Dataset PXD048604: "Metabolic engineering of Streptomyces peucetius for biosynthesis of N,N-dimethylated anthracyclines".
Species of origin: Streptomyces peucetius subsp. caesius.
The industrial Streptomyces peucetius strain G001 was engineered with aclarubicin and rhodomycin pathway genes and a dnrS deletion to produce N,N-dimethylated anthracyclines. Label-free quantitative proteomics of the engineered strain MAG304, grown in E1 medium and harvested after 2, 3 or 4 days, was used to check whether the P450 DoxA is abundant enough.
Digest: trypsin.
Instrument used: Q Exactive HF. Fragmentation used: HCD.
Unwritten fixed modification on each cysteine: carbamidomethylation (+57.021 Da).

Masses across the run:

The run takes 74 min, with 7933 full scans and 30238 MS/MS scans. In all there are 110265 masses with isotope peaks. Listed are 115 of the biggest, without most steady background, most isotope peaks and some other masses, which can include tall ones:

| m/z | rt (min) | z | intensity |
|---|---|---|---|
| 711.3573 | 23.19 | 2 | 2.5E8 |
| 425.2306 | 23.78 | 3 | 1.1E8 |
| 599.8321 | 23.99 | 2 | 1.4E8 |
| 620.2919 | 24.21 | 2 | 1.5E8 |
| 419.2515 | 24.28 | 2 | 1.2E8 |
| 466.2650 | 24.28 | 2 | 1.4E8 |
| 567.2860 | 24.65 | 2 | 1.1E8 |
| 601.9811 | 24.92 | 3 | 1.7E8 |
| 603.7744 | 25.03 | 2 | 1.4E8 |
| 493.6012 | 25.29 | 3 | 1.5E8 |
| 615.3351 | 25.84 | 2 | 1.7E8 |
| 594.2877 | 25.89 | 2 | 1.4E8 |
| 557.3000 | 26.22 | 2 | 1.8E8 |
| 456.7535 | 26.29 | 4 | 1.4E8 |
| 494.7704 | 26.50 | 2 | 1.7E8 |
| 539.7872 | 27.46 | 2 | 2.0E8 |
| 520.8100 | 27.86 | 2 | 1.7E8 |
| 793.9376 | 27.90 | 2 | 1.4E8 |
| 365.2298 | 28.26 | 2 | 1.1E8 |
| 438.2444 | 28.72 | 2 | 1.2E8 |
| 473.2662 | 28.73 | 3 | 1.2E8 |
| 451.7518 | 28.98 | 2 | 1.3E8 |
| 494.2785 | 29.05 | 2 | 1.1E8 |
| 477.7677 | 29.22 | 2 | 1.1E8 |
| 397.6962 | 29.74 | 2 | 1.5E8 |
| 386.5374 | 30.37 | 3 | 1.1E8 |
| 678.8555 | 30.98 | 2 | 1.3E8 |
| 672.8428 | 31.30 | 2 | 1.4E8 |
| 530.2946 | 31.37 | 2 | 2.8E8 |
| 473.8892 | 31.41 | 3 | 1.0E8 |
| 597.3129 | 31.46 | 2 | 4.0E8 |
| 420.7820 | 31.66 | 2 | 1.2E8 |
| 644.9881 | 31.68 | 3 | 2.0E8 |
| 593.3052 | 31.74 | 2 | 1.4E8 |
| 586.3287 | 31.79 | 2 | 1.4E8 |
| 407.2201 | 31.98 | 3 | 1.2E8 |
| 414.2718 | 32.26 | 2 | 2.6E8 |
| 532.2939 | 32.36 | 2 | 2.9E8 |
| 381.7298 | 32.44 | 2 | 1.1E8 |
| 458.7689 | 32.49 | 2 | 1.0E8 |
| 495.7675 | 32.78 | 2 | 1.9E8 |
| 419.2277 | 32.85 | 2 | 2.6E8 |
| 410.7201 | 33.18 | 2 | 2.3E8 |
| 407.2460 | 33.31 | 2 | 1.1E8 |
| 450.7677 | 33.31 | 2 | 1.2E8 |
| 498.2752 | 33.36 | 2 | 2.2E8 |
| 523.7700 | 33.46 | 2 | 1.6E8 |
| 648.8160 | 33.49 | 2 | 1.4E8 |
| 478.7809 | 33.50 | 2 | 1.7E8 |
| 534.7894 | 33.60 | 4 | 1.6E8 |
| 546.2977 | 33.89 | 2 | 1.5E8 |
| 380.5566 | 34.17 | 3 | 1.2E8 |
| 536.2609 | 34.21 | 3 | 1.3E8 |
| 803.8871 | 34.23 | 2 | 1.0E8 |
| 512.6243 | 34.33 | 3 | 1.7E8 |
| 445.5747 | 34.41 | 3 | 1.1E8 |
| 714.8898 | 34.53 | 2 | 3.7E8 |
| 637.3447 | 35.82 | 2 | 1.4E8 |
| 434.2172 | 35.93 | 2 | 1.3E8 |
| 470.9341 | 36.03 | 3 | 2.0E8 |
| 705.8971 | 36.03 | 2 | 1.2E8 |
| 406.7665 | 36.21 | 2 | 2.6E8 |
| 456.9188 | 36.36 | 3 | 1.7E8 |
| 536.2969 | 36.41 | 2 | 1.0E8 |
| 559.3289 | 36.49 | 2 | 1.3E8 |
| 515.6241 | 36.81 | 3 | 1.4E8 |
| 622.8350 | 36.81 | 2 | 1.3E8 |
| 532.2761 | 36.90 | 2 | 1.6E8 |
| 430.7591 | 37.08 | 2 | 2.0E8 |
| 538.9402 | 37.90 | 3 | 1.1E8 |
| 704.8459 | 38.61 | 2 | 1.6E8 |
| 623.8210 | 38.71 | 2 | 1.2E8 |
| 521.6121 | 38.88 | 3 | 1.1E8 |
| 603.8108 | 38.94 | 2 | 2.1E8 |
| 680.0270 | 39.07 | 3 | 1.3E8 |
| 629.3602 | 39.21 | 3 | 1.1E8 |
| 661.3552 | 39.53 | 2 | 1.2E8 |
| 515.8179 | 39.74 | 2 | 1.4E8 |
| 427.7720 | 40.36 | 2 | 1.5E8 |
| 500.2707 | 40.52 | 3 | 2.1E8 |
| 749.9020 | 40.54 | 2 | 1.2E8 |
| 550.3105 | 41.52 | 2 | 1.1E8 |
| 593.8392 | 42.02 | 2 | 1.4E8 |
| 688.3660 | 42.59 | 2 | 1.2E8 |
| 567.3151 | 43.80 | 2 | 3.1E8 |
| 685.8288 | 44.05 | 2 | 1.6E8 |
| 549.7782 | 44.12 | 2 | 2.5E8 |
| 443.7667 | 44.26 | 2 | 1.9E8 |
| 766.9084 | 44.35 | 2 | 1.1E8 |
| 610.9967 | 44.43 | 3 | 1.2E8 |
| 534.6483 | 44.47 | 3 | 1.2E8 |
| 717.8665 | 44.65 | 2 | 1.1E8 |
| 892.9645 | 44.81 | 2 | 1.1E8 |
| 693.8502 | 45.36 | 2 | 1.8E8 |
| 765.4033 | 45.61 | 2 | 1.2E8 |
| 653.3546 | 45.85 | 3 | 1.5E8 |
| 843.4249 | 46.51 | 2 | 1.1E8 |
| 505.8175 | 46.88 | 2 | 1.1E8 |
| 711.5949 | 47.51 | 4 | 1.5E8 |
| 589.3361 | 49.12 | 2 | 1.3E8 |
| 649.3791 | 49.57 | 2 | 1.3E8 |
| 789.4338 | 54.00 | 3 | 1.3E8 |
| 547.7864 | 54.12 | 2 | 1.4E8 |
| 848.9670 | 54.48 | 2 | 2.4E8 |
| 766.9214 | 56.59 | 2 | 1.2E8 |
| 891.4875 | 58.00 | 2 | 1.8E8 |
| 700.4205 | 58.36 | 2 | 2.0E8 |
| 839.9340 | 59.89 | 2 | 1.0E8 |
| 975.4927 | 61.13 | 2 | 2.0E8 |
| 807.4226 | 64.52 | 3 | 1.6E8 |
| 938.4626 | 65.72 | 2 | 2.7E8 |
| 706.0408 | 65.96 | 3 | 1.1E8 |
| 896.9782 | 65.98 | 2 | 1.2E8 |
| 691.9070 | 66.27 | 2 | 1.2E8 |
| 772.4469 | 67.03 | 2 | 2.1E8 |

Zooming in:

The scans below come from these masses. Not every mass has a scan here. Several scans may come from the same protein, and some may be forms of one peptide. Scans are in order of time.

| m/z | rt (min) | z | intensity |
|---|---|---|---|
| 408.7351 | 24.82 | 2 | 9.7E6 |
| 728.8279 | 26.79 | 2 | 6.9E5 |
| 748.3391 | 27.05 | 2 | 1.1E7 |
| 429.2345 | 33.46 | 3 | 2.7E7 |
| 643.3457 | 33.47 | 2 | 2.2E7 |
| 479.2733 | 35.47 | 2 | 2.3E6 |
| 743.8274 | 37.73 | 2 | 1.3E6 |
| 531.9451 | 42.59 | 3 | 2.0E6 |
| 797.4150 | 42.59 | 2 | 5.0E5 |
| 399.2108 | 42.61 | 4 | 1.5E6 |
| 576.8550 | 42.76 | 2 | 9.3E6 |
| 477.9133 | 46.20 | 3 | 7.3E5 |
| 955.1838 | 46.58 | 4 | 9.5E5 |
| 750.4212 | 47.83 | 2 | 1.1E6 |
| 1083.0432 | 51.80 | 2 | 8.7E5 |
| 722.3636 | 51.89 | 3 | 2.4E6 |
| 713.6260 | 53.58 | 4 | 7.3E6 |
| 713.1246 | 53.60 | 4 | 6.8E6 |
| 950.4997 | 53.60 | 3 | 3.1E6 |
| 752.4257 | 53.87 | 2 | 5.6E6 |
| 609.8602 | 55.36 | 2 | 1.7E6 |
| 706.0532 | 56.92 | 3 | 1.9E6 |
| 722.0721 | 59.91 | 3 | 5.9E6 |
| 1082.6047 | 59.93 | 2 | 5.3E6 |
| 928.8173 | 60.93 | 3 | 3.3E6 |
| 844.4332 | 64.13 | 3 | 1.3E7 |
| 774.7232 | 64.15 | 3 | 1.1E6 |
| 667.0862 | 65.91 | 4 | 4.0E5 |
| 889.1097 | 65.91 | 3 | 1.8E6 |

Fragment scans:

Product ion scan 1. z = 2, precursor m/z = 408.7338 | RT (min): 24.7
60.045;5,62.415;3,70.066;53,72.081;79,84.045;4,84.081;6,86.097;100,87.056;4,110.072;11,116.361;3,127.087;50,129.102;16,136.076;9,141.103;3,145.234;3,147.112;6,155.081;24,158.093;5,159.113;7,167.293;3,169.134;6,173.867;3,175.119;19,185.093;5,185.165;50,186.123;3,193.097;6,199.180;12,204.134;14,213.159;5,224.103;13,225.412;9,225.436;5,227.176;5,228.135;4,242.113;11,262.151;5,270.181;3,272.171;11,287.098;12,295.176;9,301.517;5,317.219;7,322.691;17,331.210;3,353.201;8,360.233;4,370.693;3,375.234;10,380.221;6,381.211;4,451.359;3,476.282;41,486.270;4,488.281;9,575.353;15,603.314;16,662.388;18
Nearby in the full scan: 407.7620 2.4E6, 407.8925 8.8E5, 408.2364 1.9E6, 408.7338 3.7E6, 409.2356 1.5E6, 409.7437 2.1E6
Peptide candidates:
* GPSVTLSR - 0.99
Fragment assignments: S immonium = 60.045 | P immonium = 70.066 | V immonium = 72.081 | L/I immonium = 86.097 | a2 = 127.087 | b2 = 155.081 | y1-NH3 = 158.093 | y1 = 175.119 | int. PS = 185.093 | b3-H2O = 224.103 | b3 = 242.113 | y2 = 262.151 | y6-H2O 2+ = 322.691 | y3 = 375.234 | y7 2+ = 380.221 | y4 = 476.282 | y5 = 575.353 | y6 = 662.388

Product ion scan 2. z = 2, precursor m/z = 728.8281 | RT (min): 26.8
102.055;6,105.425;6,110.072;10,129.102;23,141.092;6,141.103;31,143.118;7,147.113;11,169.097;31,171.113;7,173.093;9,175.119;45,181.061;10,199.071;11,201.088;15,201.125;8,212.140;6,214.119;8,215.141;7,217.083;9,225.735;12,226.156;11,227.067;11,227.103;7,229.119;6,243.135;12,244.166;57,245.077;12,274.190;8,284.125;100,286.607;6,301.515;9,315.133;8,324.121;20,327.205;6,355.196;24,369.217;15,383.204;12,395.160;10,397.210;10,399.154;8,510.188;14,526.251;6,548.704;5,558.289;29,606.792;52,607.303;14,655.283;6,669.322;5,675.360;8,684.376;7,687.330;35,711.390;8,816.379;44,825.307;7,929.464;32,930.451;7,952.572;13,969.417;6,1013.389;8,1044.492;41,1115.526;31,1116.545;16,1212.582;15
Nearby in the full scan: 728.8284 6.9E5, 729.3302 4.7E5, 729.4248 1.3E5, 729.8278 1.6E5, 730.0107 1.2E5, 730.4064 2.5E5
Peptide candidates:
* EDPADLEEGQEPK - 0.99
Fragment assignments: a1 = 102.055 | y1-H2O = 129.102 | int. PA-CO = 141.103 | y1 = 147.113 | int. PA = 169.097 | int. DL-CO = 201.125 | int. LE-CO = 215.141 | a2 = 217.083 | y2-H2O = 226.156 | b2-H2O = 227.067 | int. EP = 227.103 | int. DL = 229.119 | int. LE = 243.135 | y2 = 244.166 | b2 = 245.077 | int. DPA = 284.125 | int. EGQ = 315.133 | b3-H2O = 324.121 | y3-H2O = 355.196 | b4-H2O = 395.160 | int. PADL = 397.210 | int. DPAD = 399.154 | b5-H2O = 510.188 | int. PADLE = 526.251 | y5 = 558.289 | y11 2+ = 606.792 | y6-H2O = 669.322 | y6 = 687.330 | y7 = 816.379 | y8 = 929.464 | y9 = 1044.492 | y10 = 1115.526 | y11 = 1212.582

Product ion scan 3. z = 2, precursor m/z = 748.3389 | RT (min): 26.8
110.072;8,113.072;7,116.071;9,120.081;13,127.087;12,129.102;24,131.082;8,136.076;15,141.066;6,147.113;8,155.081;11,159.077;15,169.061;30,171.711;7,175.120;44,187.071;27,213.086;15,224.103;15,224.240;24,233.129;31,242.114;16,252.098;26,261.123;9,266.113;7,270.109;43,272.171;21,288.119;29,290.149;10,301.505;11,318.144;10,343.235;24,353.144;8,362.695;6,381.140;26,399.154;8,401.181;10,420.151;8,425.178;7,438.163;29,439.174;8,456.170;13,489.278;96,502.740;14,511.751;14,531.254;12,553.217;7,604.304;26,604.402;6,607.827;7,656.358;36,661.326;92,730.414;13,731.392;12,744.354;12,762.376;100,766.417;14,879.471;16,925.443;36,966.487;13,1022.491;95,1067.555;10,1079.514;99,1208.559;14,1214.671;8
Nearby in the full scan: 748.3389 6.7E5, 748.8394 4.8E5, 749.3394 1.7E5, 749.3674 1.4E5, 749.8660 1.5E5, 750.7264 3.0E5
Peptide candidates:
* EGTEGPYTGN(+0.98)GGSLR - 0.99
Fragment assignments: int. GP-CO = 127.087 | Y immonium = 136.076 | int. GP = 155.081 | a2 = 159.077 | b2-H2O = 169.061 | y1 = 175.120 | b2 = 187.071 | int. PY-CO = 233.129 | int. PY = 261.123 | b3-H2O = 270.109 | b3 = 288.119 | int. GPY = 318.144 | b4-H2O = 399.154 | b5-H2O = 456.170 | y5 = 489.278 | y10-H2O 2+ = 502.740 | y10 2+ = 511.751 | y11-H2O 2+ = 531.254 | y6 = 604.304 | y7 = 661.326 | y8 = 762.376 | y9 = 925.443 | y10 = 1022.491 | y11 = 1079.514 | y12 = 1208.559

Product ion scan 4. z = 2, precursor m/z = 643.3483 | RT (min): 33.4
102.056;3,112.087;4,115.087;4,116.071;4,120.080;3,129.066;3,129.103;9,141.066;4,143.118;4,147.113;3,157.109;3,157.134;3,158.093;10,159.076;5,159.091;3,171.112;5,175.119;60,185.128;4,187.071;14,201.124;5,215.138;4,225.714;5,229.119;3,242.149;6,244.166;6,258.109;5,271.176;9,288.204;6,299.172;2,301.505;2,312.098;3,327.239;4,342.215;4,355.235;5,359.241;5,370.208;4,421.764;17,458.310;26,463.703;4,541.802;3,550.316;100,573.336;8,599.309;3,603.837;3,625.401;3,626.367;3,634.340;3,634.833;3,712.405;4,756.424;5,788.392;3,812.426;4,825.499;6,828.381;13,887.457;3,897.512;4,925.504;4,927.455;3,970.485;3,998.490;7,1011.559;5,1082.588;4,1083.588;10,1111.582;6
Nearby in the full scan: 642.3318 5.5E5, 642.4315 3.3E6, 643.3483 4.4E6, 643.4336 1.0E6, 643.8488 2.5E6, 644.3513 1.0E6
Peptide candidates:
* ADAGELRDVALR - 0.99
Fragment assignments: E immonium = 102.056 | R-NH3 immonium = 112.087 | int. AG = 129.066 | int. VA-CO = 143.118 | y1-H2O = 157.109 | int. AL-CO = 157.134 | y1-NH3 = 158.093 | a2 = 159.076 | int. VA = 171.112 | y1 = 175.119 | int. AL = 185.128 | b2 = 187.071 | b3 = 258.109 | y2-NH3 = 271.176 | y2 = 288.204 | y3-NH3 = 342.215 | y3 = 359.241 | y7 2+ = 421.764 | y4 = 458.310 | y10-NH3 2+ = 541.802 | y10 2+ = 550.316 | y5 = 573.336 | precursor-H2O 2+ = 634.340 | precursor-NH3 2+ = 634.833 | y6-NH3 = 712.405 | y7-NH3 = 825.499 | b8 = 828.381 | b9 = 927.455 | b10 = 998.490 | y9-NH3 = 1011.559 | y10-NH3 = 1082.588 | a11 = 1083.588 | b11 = 1111.582

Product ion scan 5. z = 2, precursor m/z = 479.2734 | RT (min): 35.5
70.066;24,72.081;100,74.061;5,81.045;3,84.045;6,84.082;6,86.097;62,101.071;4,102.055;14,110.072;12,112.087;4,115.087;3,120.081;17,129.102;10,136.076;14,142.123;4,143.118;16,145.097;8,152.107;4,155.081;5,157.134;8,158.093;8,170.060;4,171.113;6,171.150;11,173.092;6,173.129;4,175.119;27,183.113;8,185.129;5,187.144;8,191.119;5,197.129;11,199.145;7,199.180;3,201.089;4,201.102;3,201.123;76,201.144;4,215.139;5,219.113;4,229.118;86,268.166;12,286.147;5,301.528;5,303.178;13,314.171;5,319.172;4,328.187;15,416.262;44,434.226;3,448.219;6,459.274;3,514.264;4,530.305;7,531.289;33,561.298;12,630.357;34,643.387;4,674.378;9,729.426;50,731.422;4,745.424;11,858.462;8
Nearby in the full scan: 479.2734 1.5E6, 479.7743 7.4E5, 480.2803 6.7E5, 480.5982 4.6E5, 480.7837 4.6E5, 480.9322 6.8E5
Peptide candidates:
* VEVVDLGAR - 0.99
Fragment assignments: V immonium = 72.081 | E-H2O immonium = 84.045 | L/I immonium = 86.097 | E immonium = 102.055 | R-NH3 immonium = 112.087 | int. LG-CO = 143.118 | y1-NH3 = 158.093 | int. LG = 171.113 | int. VV-CO = 171.150 | y1 = 175.119 | int. VV = 199.145 | a2 = 201.123 | b2 = 229.118 | y3 = 303.178 | int. VVD = 314.171 | b3 = 328.187 | y4 = 416.262 | y5-NH3 = 514.264 | y5 = 531.289 | y6 = 630.357 | y7 = 729.426 | y8 = 858.462

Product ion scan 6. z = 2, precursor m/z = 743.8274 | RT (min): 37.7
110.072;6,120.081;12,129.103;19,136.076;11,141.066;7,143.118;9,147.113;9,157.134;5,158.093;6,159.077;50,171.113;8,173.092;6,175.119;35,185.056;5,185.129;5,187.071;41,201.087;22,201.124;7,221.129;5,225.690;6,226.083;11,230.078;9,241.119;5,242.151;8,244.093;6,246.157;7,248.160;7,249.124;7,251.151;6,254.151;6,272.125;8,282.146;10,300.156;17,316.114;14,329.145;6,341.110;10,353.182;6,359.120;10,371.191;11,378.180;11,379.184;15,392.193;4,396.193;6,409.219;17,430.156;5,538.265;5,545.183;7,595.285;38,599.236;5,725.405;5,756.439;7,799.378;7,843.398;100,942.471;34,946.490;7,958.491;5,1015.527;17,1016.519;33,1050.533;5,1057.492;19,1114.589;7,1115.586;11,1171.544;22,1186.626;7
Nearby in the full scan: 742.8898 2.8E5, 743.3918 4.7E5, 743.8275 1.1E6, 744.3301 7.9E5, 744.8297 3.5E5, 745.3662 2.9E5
Peptide candidates:
* DAENDVTFGEYAR - 0.99
Fragment assignments: F immonium = 120.081 | Y immonium = 136.076 | y1-NH3 = 158.093 | a2 = 159.077 | int. AE-CO = 173.092 | y1 = 175.119 | b2 = 187.071 | int. AE = 201.087 | int. VT = 201.124 | int. TF-CO = 221.129 | int. EN-H2O = 226.083 | int. ND = 230.078 | int. EN = 244.093 | y2 = 246.157 | int. TF = 249.124 | b3 = 316.114 | int. NDV = 329.145 | int. END-H2O = 341.110 | int. END = 359.120 | y3-NH3 = 392.193 | y3 = 409.219 | b4 = 430.156 | y4 = 538.265 | b5 = 545.183 | y5 = 595.285 | y7 = 843.398 | y8 = 942.471 | y9 = 1057.492 | y10 = 1171.544

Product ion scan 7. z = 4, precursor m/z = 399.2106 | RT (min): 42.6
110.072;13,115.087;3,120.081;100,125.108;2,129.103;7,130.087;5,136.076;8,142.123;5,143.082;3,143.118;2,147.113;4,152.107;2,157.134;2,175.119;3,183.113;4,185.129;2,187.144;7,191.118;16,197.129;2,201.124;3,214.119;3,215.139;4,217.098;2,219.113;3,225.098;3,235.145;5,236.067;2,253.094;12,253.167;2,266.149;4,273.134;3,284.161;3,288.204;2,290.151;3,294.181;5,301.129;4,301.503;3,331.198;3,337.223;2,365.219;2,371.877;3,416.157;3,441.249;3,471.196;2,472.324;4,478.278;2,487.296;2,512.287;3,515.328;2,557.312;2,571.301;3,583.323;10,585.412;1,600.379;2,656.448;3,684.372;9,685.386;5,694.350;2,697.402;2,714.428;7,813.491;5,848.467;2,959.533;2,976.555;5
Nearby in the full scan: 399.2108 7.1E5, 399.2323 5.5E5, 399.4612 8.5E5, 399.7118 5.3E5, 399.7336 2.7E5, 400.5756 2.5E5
Peptide candidates:
* FAFDHYVNLRPSK - 0.99
Fragment assignments: H immonium = 110.072 | F immonium = 120.081 | y1-H2O = 129.103 | y1-NH3 = 130.087 | Y immonium = 136.076 | y1 = 147.113 | a2 = 191.118 | int. VN = 214.119 | b2 = 219.113 | int. DH-CO = 225.098 | y4-H2O 2+ = 235.145 | int. DH = 253.094 | int. HY-CO = 273.134 | int. HY = 301.129 | y3 = 331.198 | y9 3+ = 371.877 | int. DHY = 416.157 | int. AFDH = 471.196 | y4 = 487.296 | y9 2+ = 557.312 | y5 = 600.379 | y6-NH3 = 697.402 | y6 = 714.428 | y7 = 813.491 | y8-NH3 = 959.533 | y8 = 976.555

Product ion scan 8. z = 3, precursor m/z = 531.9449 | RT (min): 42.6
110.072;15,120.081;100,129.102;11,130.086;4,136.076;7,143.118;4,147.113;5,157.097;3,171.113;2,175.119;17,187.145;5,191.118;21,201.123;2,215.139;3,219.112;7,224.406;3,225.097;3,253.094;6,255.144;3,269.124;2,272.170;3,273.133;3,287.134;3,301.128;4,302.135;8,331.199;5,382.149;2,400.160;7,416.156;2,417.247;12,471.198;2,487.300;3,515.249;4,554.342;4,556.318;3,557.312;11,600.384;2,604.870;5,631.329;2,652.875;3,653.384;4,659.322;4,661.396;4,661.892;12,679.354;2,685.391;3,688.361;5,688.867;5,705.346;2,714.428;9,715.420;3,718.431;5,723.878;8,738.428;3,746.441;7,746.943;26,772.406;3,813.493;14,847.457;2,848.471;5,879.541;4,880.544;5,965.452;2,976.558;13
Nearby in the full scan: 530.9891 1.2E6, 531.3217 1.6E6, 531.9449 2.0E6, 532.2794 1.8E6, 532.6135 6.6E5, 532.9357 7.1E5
Same neutral mass as scan 7, at another charge and at about the same time. The peaks in common include that scan's y1, y3, y4, y5, y6, y7, y8 and y9 2+.
Peptide candidates:
* FAFDHYVNLRPSK - 0.99
Fragment assignments: H immonium = 110.072 | F immonium = 120.081 | y1-H2O = 129.102 | y1-NH3 = 130.086 | Y immonium = 136.076 | y1 = 147.113 | y3-H2O 2+ = 157.097 | a2 = 191.118 | b2 = 219.112 | int. DH-CO = 225.097 | int. DH = 253.094 | int. HY-CO = 273.133 | int. HY = 301.128 | y3 = 331.199 | int. FDH = 400.160 | int. DHY = 416.156 | int. AFDH = 471.198 | y4 = 487.300 | y9 2+ = 557.312 | y5 = 600.384 | y11-H2O 2+ = 679.354 | y11 2+ = 688.361 | y11 2+ iso1 = 688.867 | y6 = 714.428 | y12 2+ = 723.878 | y7 = 813.493 | y8 = 976.558

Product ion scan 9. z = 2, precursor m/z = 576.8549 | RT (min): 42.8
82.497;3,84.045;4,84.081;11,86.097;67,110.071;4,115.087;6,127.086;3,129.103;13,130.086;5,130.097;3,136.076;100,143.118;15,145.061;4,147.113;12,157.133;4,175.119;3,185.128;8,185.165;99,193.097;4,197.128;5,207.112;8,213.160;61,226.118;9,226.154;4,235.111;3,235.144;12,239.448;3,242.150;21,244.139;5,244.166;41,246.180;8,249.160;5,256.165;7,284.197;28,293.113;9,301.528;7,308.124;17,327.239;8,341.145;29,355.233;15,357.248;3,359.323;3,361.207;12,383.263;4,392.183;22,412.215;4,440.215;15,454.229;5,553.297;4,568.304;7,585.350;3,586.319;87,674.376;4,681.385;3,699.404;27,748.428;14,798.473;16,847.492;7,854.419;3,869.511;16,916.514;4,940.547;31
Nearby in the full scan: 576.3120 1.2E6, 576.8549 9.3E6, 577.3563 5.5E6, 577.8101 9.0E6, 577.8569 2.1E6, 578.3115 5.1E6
Peptide candidates:
* VLAAVLPQDVK - 0.99
Fragment assignments: Q-NH3 immonium = 84.045 | K-NH3 immonium = 84.081 | L/I immonium = 86.097 | y1-H2O = 129.103 | y1-NH3 = 130.086 | y1 = 147.113 | int. LA-CO = 157.133 | int. LA = 185.128 | a2 = 185.165 | b2 = 213.160 | int. PQ = 226.118 | int. AAV = 242.150 | y2 = 246.180 | int. LAA = 256.165 | b3 = 284.197 | a4 = 327.239 | int. PQD = 341.145 | b4 = 355.233 | y3 = 361.207 | int. PQDV = 440.215 | int. LPQD = 454.229 | y5-H2O = 568.304 | y5 = 586.319 | y6 = 699.404 | y7 = 798.473 | y8 = 869.511 | y9 = 940.547
Probably mixed in: SGYVYEVIPK (2+), giving b2 = 145.061 | y2 = 244.166 | b3 = 308.124 | y3 = 357.248 | y6 = 748.428 | y7 = 847.492

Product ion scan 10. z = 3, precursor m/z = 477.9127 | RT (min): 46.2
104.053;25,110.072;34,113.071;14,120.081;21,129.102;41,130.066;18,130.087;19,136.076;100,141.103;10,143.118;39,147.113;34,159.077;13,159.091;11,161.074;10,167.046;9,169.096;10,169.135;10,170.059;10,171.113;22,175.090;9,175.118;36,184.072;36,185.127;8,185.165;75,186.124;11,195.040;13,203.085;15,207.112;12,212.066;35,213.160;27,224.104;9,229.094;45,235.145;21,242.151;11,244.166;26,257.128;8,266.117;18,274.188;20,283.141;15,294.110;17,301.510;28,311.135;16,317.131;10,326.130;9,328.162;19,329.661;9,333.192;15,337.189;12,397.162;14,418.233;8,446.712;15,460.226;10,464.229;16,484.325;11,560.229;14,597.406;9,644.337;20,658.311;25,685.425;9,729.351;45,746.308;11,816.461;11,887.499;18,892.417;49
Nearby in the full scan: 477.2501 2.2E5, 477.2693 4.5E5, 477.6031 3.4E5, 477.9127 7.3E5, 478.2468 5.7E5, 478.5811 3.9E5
Peptide candidates:
* NNVLVYAGHMWK - 0.99
Fragment assignments: M immonium = 104.053 | H immonium = 110.072 | y1-H2O = 129.102 | y1-NH3 = 130.087 | Y immonium = 136.076 | y1 = 147.113 | W immonium = 159.091 | b2-NH3 = 212.066 | y3-NH3 2+ = 224.104 | b2 = 229.094 | b3-NH3 = 311.135 | int. GHM = 326.130 | b3 = 328.162 | y5 2+ = 329.661 | y2 = 333.192 | y7 2+ = 446.712 | y3 = 464.229 | y5 = 658.311 | y6 = 729.351 | y7 = 892.417

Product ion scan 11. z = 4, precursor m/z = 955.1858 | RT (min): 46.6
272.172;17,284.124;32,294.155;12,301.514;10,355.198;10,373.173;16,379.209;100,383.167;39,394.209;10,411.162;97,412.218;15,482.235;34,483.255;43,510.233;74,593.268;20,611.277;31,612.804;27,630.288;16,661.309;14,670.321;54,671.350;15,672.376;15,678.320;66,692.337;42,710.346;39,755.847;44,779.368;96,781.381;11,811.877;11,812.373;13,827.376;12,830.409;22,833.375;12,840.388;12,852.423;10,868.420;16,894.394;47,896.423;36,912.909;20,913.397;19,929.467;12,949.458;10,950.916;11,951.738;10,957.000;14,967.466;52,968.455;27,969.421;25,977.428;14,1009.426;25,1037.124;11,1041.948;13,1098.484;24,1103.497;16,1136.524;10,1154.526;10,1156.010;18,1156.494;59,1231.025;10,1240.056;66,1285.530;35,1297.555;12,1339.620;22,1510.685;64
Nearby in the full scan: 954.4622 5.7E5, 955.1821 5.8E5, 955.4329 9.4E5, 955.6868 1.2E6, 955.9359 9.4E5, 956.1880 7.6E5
Peptide candidates:
* DTGHVTVWAKEDPADLEEGQEPKEFDDTPSDFGR - 0.99
Fragment assignments: int. DPA = 284.124 | int. GHV = 294.155 | int. EPK = 355.198 | int. KED = 373.173 | y3 = 379.209 | a4 = 383.167 | b4 = 411.162 | a5 = 482.235 | int. QEPK = 483.255 | b5 = 510.233 | b6-H2O = 593.268 | b6 = 611.277 | b11 2+ = 612.804 | b12-H2O 2+ = 661.309 | b12 2+ = 670.321 | y6 = 678.320 | b7-H2O = 692.337 | b7 = 710.346 | y13 2+ = 755.847 | y7 = 779.368 | b15 2+ = 811.877 | b15 2+ iso1 = 812.373 | b16 2+ = 868.420 | y8 = 894.394 | b8 = 896.423 | y16 2+ = 912.909 | b9-H2O = 949.458 | precursor-NH3 4+ = 950.916 | b9 = 967.466 | y17 2+ = 977.428 | y9 = 1009.426 | y18 2+ = 1041.948 | y19 2+ = 1098.484 | y29 3+ = 1103.497 | y30 3+ = 1136.524 | b21 2+ = 1154.526 | y20 2+ = 1156.010 | y10 = 1156.494 | y22-H2O 2+ = 1231.025 | y22 2+ = 1240.056 | y11 = 1285.530 | y23 2+ = 1297.555 | b12 = 1339.620 | y13 = 1510.685

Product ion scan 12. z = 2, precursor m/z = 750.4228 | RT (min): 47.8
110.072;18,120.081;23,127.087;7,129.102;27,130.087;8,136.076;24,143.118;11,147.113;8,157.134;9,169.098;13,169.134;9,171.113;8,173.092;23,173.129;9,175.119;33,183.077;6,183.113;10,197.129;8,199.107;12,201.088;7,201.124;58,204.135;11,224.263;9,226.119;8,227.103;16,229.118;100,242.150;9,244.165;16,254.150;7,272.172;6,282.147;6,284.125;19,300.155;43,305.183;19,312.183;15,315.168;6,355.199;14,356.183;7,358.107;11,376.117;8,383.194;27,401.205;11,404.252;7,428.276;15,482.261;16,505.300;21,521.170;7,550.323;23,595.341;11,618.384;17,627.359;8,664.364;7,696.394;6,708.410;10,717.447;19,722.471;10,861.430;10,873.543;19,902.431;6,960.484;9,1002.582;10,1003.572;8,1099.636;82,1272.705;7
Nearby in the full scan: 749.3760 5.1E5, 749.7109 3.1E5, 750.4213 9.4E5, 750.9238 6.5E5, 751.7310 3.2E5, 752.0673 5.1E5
Peptide candidates:
* VEATPEGVVITVTGK - 0.99
Fragment assignments: y1-H2O = 129.102 | y1-NH3 = 130.087 | y1 = 147.113 | int. TP-CO = 171.113 | int. AT = 173.092 | int. EA-H2O = 183.077 | int. TP = 199.107 | int. EA = 201.088 | a2 = 201.124 | y2 = 204.135 | int. PE = 227.103 | b2 = 229.118 | b3-H2O = 282.147 | int. PEG = 284.125 | b3 = 300.155 | y3 = 305.183 | b4-H2O = 383.194 | b4 = 401.205 | y4 = 404.252 | int. PEGVV = 482.261 | y5 = 505.300 | y11 2+ = 550.323 | y6 = 618.384 | y13-H2O 2+ = 627.359 | y7 = 717.447 | y9 = 873.543 | y10 = 1002.582 | y11 = 1099.636

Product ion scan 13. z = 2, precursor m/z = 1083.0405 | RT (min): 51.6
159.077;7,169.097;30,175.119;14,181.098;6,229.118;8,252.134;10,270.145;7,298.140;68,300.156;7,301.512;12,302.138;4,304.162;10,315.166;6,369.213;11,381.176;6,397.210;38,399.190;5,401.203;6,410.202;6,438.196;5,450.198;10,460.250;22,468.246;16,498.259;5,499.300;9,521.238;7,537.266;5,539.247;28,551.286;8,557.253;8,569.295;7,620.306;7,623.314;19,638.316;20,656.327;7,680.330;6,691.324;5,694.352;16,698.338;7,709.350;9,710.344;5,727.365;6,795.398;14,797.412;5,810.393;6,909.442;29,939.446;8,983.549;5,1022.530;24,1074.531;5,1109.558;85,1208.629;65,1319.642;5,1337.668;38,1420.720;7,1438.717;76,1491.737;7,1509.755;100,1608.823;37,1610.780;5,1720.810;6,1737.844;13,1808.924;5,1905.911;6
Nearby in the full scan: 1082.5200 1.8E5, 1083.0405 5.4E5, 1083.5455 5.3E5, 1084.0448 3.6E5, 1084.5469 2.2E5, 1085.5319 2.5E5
Peptide candidates:
* TGTPAEVATEVSLNTAYGVER - 0.99
Fragment assignments: b2 = 159.077 | int. PA = 169.097 | y1 = 175.119 | int. EV = 229.118 | int. TPA-H2O = 252.134 | int. TPA = 270.145 | int. PAE = 298.140 | int. AEV = 300.156 | int. ATE = 302.138 | y2 = 304.162 | int. SLN = 315.166 | int. PAEV = 397.210 | int. TPAE = 399.190 | int. EVAT = 401.203 | b5-H2O = 410.202 | int. NTAY = 450.198 | y4 = 460.250 | int. PAEVA = 468.246 | b6-H2O = 539.247 | b6 = 557.253 | int. PAEVAT = 569.295 | y5 = 623.314 | b7-H2O = 638.316 | b7 = 656.327 | y6 = 694.352 | b8-H2O = 709.350 | b8 = 727.365 | y7 = 795.398 | b9-H2O = 810.393 | y8 = 909.442 | b10-H2O = 939.446 | y9 = 1022.530 | precursor-NH3 2+ = 1074.531 | y10 = 1109.558 | y11 = 1208.629 | y12 = 1337.668 | y13-H2O = 1420.720 | y13 = 1438.717 | y14-H2O = 1491.737 | y14 = 1509.755 | y15 = 1608.823

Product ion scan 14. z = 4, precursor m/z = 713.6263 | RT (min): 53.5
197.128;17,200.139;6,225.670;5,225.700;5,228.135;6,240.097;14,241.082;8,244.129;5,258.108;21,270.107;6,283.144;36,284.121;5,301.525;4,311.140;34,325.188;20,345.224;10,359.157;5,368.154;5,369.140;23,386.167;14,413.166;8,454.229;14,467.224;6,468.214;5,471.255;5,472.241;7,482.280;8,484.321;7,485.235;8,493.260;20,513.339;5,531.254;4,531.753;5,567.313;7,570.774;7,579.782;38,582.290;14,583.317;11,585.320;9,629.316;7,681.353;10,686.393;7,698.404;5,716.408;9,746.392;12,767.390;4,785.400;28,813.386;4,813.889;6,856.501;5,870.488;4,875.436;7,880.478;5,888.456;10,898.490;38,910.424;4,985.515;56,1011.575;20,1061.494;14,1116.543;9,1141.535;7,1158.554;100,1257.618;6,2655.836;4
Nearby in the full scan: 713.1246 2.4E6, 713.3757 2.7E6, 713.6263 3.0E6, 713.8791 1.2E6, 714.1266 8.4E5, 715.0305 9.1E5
Peptide candidates:
* LDDKLEAILPVQEQVPGEEYTHGLR via the M+2 peak - 0.98
Fragment assignments: int. PV = 197.128 | int. VQ-CO = 200.139 | int. VQ = 228.135 | int. QE-H2O = 240.097 | int. DK = 244.129 | int. QE = 258.108 | int. PVQ = 325.188 | y3 = 345.224 | int. DDK = 359.157 | int. QEQ-H2O = 368.154 | int. QEQ = 386.167 | int. PGEE = 413.166 | b4-H2O = 454.229 | b4 = 472.241 | y4 = 482.280 | int. VQEQ = 485.235 | y9 2+ = 531.254 | y9 2+ iso1 = 531.753 | b5-H2O = 567.313 | y10-H2O 2+ = 570.774 | y10 2+ = 579.782 | int. PVQEQ = 582.290 | b5 = 585.320 | y11 2+ = 629.316 | int. PVQEQV = 681.353 | y6 = 746.392 | b7-H2O = 767.390 | b7 = 785.400 | y14-NH3 2+ = 813.386 | y14-NH3 2+ iso1 = 813.889 | a8 = 870.488 | y7 = 875.436 | b8-H2O = 880.478 | b8 = 898.490 | b9 = 1011.575 | y9 = 1061.494 | y10-NH3 = 1141.535 | y10 = 1158.554 | y11 = 1257.618

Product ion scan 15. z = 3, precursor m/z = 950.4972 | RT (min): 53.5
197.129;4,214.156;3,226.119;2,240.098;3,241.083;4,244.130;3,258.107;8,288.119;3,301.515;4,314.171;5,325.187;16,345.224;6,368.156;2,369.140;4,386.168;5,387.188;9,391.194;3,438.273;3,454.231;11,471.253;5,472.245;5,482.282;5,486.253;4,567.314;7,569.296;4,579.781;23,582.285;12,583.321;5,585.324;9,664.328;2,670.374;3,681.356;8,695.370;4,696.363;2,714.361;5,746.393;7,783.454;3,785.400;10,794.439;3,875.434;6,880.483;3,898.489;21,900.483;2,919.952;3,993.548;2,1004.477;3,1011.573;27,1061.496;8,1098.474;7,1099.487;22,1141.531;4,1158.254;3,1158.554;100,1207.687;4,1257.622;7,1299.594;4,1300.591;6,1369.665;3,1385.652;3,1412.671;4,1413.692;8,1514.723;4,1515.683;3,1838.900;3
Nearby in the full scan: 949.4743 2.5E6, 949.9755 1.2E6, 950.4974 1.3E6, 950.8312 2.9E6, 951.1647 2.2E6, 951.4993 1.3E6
Peptide candidates:
* LDDKLEAILPVQEQVPGEEYTHGLR - 0.99
Fragment assignments: int. PV = 197.129 | int. QE-H2O = 240.098 | int. DK = 244.130 | int. QE = 258.107 | int. LEA = 314.171 | int. PVQ = 325.187 | y3 = 345.224 | int. QEQ-H2O = 368.156 | int. QEQ = 386.168 | int. LPVQ = 438.273 | b4-H2O = 454.231 | b4 = 472.245 | y4 = 482.282 | int. DKLE = 486.253 | b5-H2O = 567.314 | y10 2+ = 579.781 | int. PVQEQ = 582.285 | b5 = 585.324 | int. PVQEQV = 681.356 | b6-H2O = 696.363 | b6 = 714.361 | y6 = 746.393 | b7 = 785.400 | y7 = 875.434 | b8-H2O = 880.483 | b8 = 898.489 | y16 2+ = 919.952 | b9-H2O = 993.548 | y8 = 1004.477 | b9 = 1011.573 | y9 = 1061.496 | y10-NH3 = 1141.531 | y10 = 1158.554 | b11 = 1207.687 | y11 = 1257.622 | y13 = 1514.723 | y16 = 1838.900

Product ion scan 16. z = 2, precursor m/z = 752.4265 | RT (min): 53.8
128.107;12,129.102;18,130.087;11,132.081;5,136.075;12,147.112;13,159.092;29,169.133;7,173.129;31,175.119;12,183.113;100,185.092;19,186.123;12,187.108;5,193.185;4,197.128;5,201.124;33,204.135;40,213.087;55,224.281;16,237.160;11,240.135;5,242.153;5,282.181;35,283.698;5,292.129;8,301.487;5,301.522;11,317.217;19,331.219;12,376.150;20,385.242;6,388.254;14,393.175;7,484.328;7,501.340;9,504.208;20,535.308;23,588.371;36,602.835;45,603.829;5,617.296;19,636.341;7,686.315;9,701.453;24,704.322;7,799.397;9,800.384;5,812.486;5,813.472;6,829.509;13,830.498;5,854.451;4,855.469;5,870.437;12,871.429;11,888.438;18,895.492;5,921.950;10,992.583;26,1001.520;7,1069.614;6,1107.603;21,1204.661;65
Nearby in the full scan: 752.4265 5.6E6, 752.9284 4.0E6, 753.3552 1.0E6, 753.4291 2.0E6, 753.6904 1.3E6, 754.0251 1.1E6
Peptide candidates:
* VTVPDYQLSLAIGK - 0.99
Fragment assignments: y1-H2O = 129.102 | y1-NH3 = 130.087 | Y immonium = 136.075 | y1 = 147.112 | int. VP-CO = 169.133 | a2 = 173.129 | b2-H2O = 183.113 | int. PD-CO = 185.092 | y2-H2O = 186.123 | y2-NH3 = 187.108 | int. VP = 197.128 | b2 = 201.124 | y2 = 204.135 | int. PD = 213.087 | b3-H2O = 282.181 | int. YQ = 292.129 | y3 = 317.217 | int. PDY = 376.150 | int. LSLA = 385.242 | y4 = 388.254 | y5 = 501.340 | int. PDYQ = 504.208 | y6 = 588.371 | y11 2+ = 602.835 | int. PDYQL = 617.296 | y7 = 701.453 | int. PDYQLS = 704.322 | y8-NH3 = 812.486 | y8 = 829.509 | y9 = 992.583 | y10 = 1107.603 | y11 = 1204.661

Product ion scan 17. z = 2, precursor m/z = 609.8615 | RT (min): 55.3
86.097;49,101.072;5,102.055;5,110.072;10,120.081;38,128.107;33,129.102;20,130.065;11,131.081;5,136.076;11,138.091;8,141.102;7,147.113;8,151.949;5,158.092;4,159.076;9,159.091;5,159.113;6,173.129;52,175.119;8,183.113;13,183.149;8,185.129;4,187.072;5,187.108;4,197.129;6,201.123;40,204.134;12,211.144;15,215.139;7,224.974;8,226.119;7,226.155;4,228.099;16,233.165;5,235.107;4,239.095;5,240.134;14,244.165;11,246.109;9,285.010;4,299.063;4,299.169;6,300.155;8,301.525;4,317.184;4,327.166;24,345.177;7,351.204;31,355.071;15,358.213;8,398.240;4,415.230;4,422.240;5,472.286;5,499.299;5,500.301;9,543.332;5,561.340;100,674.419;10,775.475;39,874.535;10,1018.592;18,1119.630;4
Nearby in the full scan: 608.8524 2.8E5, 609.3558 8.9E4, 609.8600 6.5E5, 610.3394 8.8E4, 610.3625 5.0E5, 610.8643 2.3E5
Peptide candidates:
* VTGSVTLPLFGK - 0.99
Fragment assignments: L/I immonium = 86.097 | F immonium = 120.081 | y1-H2O = 129.102 | int. TG-CO = 131.081 | y1 = 147.113 | int. TG = 159.076 | a2 = 173.129 | b2-H2O = 183.113 | int. LP-CO = 183.149 | y2-NH3 = 187.108 | int. TL-H2O = 197.129 | b2 = 201.123 | y2 = 204.134 | int. LP = 211.144 | int. TL = 215.139 | int. TGS-H2O = 228.099 | b3-H2O = 240.134 | int. TGS = 246.109 | a4 = 317.184 | b4-H2O = 327.166 | b4 = 345.177 | y3 = 351.204 | int. PLF = 358.213 | y9-H2O 2+ = 472.286 | y5 = 561.340 | y6 = 674.419 | y7 = 775.475 | y8 = 874.535 | y10 = 1018.592 | y11 = 1119.630

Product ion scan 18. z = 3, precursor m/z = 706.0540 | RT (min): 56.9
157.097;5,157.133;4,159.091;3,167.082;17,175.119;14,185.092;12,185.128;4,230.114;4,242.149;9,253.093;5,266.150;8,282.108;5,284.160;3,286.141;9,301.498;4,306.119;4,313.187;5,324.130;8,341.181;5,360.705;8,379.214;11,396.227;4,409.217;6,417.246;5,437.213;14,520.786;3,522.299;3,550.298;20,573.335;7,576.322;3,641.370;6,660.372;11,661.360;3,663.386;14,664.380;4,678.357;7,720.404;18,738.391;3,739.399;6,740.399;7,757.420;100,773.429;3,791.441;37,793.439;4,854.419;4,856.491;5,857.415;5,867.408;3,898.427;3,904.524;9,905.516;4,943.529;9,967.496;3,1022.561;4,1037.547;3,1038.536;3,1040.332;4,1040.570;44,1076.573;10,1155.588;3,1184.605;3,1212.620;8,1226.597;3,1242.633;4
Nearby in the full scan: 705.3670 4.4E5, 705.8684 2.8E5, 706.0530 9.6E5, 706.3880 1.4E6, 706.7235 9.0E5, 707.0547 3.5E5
Peptide candidates:
* HDAILLGAIGDPSVPSGVLER - 0.99
Fragment assignments: int. GV = 157.097 | int. AI-CO = 157.133 | int. PS-H2O = 167.082 | y1 = 175.119 | int. PS = 185.092 | int. AI = 185.128 | int. LGA = 242.149 | b2 = 253.093 | int. PSV-H2O = 266.150 | int. PSV = 284.160 | int. IGD = 286.141 | b3-H2O = 306.119 | b3 = 324.130 | int. VPSG = 341.181 | b7 2+ = 360.705 | y7 2+ = 379.214 | b8 2+ = 396.227 | a4 = 409.217 | y3 = 417.246 | b4 = 437.213 | y10 2+ = 520.786 | b5 = 550.298 | y5 = 573.335 | y6 = 660.372 | b6 = 663.386 | b7 = 720.404 | y7-NH3 = 740.399 | y7 = 757.420 | b8-H2O = 773.429 | b8 = 791.441 | y8 = 856.491 | b9 = 904.524 | y9 = 943.529 | y10-H2O = 1022.561 | y10 = 1040.570 | b11 = 1076.573 | y11 = 1155.588 | y12 = 1212.620

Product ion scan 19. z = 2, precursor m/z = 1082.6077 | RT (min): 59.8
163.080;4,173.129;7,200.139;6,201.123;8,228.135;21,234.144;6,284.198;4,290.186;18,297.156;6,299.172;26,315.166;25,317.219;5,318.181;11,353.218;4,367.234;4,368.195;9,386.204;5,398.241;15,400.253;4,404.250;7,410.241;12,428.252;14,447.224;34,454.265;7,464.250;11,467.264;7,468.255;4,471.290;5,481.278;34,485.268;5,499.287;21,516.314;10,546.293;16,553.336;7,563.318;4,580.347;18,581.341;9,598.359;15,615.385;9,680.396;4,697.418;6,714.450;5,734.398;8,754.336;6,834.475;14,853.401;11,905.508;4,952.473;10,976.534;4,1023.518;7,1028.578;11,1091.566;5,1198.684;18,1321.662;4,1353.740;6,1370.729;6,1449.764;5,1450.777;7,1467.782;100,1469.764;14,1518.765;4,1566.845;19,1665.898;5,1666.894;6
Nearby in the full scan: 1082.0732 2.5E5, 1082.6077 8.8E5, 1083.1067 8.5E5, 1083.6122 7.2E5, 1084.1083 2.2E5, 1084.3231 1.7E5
Peptide candidates:
* SINLAVVPGDGIGQEVVAQGLK - 0.99
Fragment assignments: a2 = 173.129 | int. IN-CO = 200.139 | b2 = 201.123 | int. IN = 228.135 | int. LAV = 284.198 | b3-H2O = 297.156 | int. NLA = 299.172 | b3 = 315.166 | y3 = 317.219 | int. VVPG = 353.218 | int. AVVP = 367.234 | int. NLAV = 398.241 | a4 = 400.253 | b4-H2O = 410.241 | b4 = 428.252 | a5 = 471.290 | b5-H2O = 481.278 | b5 = 499.287 | y5 = 516.314 | b6-H2O = 580.347 | b6 = 598.359 | y6 = 615.385 | b7-NH3 = 680.396 | b7 = 697.418 | y7 = 714.450 | y15 2+ = 734.398 | b9-NH3 = 834.475 | y10 = 1028.578 | y12 = 1198.684 | y14 = 1370.729 | y15-H2O = 1449.764 | b15 = 1450.777 | y15 = 1467.782 | y16 = 1566.845 | y17 = 1665.898 | y17 iso1 = 1666.894

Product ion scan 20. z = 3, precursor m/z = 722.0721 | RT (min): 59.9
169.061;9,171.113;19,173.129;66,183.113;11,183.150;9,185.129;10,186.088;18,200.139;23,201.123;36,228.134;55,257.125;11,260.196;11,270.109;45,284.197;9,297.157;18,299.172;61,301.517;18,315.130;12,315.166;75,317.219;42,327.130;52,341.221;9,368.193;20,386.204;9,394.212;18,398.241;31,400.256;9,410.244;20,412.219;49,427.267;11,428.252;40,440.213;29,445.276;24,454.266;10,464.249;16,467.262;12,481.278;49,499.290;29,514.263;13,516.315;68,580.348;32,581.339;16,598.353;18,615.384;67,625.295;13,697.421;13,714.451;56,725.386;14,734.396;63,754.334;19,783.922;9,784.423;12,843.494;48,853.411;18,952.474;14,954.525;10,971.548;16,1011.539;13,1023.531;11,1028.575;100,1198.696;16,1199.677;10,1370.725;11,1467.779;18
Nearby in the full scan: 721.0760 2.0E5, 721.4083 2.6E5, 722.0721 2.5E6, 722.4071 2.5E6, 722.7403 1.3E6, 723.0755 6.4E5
The same neutral mass as scan 19, at another charge and at about the same time. Recurring here: scan 19's y5, y6, y7, y10, y12, y14, y15 and y15 2+.
Peptide candidates:
* SINLAVVPGDGIGQEVVAQGLK - 0.99
Fragment assignments: int. AV = 171.113 | a2 = 173.129 | b2-H2O = 183.113 | int. LA = 185.129 | int. GQ = 186.088 | int. IN-CO = 200.139 | b2 = 201.123 | int. IN = 228.134 | int. AQG = 257.125 | y2 = 260.196 | int. PGD = 270.109 | int. LAV = 284.197 | b3-H2O = 297.157 | int. NLA = 299.172 | int. GQE = 315.130 | b3 = 315.166 | y3 = 317.219 | int. PGDG = 327.130 | int. INL = 341.221 | int. NLAV = 398.241 | a4 = 400.256 | b4-H2O = 410.244 | y4-H2O = 427.267 | b4 = 428.252 | int. PGDGI = 440.213 | y4 = 445.276 | b5-H2O = 481.278 | b5 = 499.290 | y5 = 516.315 | b6-H2O = 580.348 | b6-NH3 = 581.339 | b6 = 598.353 | y6 = 615.384 | b7 = 697.421 | y7 = 714.451 | y15-H2O 2+ = 725.386 | y15 2+ = 734.396 | y16 2+ = 783.922 | y16 2+ iso1 = 784.423 | y8 = 843.494 | y9-NH3 = 954.525 | y9 = 971.548 | y10-NH3 = 1011.539 | b11 = 1023.531 | y10 = 1028.575 | y12 = 1198.696 | y14 = 1370.725 | y15 = 1467.779

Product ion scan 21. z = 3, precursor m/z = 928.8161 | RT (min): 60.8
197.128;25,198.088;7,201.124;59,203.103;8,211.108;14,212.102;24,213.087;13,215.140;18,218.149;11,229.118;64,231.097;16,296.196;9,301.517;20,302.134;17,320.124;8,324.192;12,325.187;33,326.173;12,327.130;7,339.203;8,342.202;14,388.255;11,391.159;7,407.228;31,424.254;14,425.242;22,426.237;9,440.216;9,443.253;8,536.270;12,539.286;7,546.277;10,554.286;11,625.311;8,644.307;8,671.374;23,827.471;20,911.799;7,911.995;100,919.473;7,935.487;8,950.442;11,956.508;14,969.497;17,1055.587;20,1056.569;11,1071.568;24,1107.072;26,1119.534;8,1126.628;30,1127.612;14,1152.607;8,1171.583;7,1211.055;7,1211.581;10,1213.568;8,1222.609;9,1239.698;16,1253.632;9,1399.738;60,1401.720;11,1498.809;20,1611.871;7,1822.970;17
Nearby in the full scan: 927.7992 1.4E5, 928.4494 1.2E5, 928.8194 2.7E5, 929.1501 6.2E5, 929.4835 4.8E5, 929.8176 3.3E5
Peptide candidates:
* EVLTEAGFDPNLVCLAVERPGEGIAK - 0.99
Fragment assignments: int. LT-H2O = 197.128 | a2 = 201.124 | int. TE-CO = 203.103 | b2-H2O = 211.108 | int. PN = 212.102 | int. DP = 213.087 | int. LT = 215.140 | y2 = 218.149 | b2 = 229.118 | int. TE = 231.097 | int. TEA = 302.134 | int. GFD = 320.124 | b3-H2O = 324.192 | int. PNL = 325.187 | int. DPN = 327.130 | b3 = 342.202 | y4 = 388.255 | int. AGFD = 391.159 | int. PNLV = 424.254 | b4-H2O = 425.242 | int. DPNL = 440.216 | b4 = 443.253 | b5-H2O = 554.286 | b6-H2O = 625.311 | y7 = 671.374 | y8 = 827.471 | y17 2+ = 911.995 | y9 = 956.508 | y18 2+ = 969.497 | y10 = 1055.587 | y20 2+ = 1071.568 | y21 2+ = 1107.072 | y11 = 1126.628 | y22 2+ = 1171.583 | y12 = 1239.698 | y13 = 1399.738 | y14 = 1498.809 | y15 = 1611.871 | y17 = 1822.970

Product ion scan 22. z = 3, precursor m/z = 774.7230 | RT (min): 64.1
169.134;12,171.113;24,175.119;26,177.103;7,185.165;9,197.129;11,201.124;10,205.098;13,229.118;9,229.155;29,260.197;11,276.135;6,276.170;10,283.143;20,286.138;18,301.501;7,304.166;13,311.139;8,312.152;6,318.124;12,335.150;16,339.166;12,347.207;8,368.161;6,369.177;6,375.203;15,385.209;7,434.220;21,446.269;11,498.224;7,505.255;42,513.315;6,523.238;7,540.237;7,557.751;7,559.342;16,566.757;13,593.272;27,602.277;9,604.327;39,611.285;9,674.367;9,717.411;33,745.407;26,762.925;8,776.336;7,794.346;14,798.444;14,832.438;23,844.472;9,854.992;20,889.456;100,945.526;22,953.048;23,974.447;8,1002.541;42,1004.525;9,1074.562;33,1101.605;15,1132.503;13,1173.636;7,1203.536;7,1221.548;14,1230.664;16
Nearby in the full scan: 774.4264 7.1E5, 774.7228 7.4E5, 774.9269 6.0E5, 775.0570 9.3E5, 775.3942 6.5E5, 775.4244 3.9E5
Peptide candidates: unassigned

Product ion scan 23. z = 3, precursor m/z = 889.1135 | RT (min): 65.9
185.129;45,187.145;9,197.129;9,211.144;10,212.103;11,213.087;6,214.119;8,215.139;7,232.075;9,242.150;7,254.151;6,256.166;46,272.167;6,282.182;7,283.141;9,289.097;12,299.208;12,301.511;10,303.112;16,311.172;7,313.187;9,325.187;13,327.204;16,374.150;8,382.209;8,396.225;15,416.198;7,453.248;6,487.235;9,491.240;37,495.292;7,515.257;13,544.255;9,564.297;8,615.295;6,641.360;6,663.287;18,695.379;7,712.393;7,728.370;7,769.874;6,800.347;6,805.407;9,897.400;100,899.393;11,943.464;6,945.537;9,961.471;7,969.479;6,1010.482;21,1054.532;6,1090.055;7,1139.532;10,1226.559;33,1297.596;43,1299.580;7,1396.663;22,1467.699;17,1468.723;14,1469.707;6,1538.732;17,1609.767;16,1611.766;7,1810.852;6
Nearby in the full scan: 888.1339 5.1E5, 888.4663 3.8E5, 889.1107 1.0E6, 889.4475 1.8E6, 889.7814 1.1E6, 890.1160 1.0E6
Peptide candidates:
* LAAACAGLQSLAAAVASELPHGDGQMR - 0.99
Fragment assignments: b2 = 185.129 | int. LP = 211.144 | int. AAA = 214.119 | int. AC = 232.075 | int. LQ = 242.150 | b3 = 256.166 | int. CAG = 289.097 | a4 = 299.208 | int. AAC = 303.112 | int. AAAV = 313.187 | b4 = 327.204 | int. AAAC = 374.150 | b5 = 487.235 | y4 = 491.240 | b7 = 615.295 | y6 = 663.287 | b8 = 728.370 | y15 2+ = 769.874 | y7 = 800.347 | y8 = 897.400 | b10 = 943.464 | y19 2+ = 969.479 | y9 = 1010.482 | y21 2+ = 1054.532 | y22 2+ = 1090.055 | y10 = 1139.532 | y11 = 1226.559 | y12 = 1297.596 | y13 = 1396.663 | y14 = 1467.699 | y15 = 1538.732 | y16 = 1609.767

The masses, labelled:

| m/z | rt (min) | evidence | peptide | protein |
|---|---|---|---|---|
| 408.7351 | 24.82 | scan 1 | GPSVTLSR | nusA |
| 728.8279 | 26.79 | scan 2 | EDPADLEEGQEPK | nusA |
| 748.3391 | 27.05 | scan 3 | EGTEGPYTGN(+0.98)GGSLR | leuB |
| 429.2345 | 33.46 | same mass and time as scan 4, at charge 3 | ADAGELRDVALR | - |
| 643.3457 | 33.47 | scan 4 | ADAGELRDVALR | - |
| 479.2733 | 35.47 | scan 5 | VEVVDLGAR | nusA |
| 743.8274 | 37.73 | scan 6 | DAENDVTFGEYAR | nusA |
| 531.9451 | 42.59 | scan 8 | FAFDHYVNLRPSK | leuB |
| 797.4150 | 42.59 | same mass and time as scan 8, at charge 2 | FAFDHYVNLRPSK | leuB |
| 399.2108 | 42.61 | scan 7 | FAFDHYVNLRPSK | leuB |
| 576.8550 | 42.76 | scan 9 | VLAAVLPQDVK | leuB |
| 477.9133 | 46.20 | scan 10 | NNVLVYAGHMWK | leuB |
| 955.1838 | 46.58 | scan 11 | DTGHVTVWAKEDPADLEEGQEPKEFDDTPSDFGR | nusA |
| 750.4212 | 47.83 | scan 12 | VEATPEGVVITVTGK | DUF2993 domain-containing protein (A0ABY6I7M3) |
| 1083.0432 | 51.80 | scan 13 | TGTPAEVATEVSLNTAYGVER | leuB |
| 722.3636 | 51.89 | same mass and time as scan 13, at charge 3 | TGTPAEVATEVSLNTAYGVER | leuB |
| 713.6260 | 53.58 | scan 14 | LDDKLEAILPVQEQVPGEEYTHGLR via the M+2 peak | nusA |
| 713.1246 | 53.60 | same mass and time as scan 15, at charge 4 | LDDKLEAILPVQEQVPGEEYTHGLR | nusA |
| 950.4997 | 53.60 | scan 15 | LDDKLEAILPVQEQVPGEEYTHGLR | nusA |
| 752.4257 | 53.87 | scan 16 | VTVPDYQLSLAIGK | nusA |
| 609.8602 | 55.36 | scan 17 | VTGSVTLPLFGK | DUF2993 domain-containing protein (A0ABY6I7M3) |
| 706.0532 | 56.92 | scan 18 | HDAILLGAIGDPSVPSGVLER | leuB |
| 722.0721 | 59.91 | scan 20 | SINLAVVPGDGIGQEVVAQGLK | leuB |
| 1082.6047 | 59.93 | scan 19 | SINLAVVPGDGIGQEVVAQGLK | leuB |
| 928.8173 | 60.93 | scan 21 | EVLTEAGFDPNLVCLAVERPGEGIAK | - |
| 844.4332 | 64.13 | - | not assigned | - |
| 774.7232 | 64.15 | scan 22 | not assigned | - |
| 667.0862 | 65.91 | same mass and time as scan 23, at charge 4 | LAAACAGLQSLAAAVASELPHGDGQMR | - |
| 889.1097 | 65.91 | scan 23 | LAAACAGLQSLAAAVASELPHGDGQMR | - |

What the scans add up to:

- Scans 1, 2, 5, 6, 11, 14, 15 and 16: 7 peptides of Transcription termination/antitermination protein NusA (nusA, A0ABY6IFQ4). These scans cover residues 51-84, 100-112, 135-159, 173-180, 277-285 and 289-302 of its 331 residues.
- Scans 3, 7, 8, 9, 10, 13, 18, 19 and 20: 7 peptides of 3-isopropylmalate dehydrogenase (leuB, A0ABY6IC86). These scans cover residues 4-36, 67-87, 95-107, 129-164 and 187-198 of its 347 residues.
- Scans 12 and 17: 2 peptides of DUF2993 domain-containing protein (OGH68_16890, A0ABY6I7M3). These scans cover residues 141-152 and 210-224 of its 230 residues.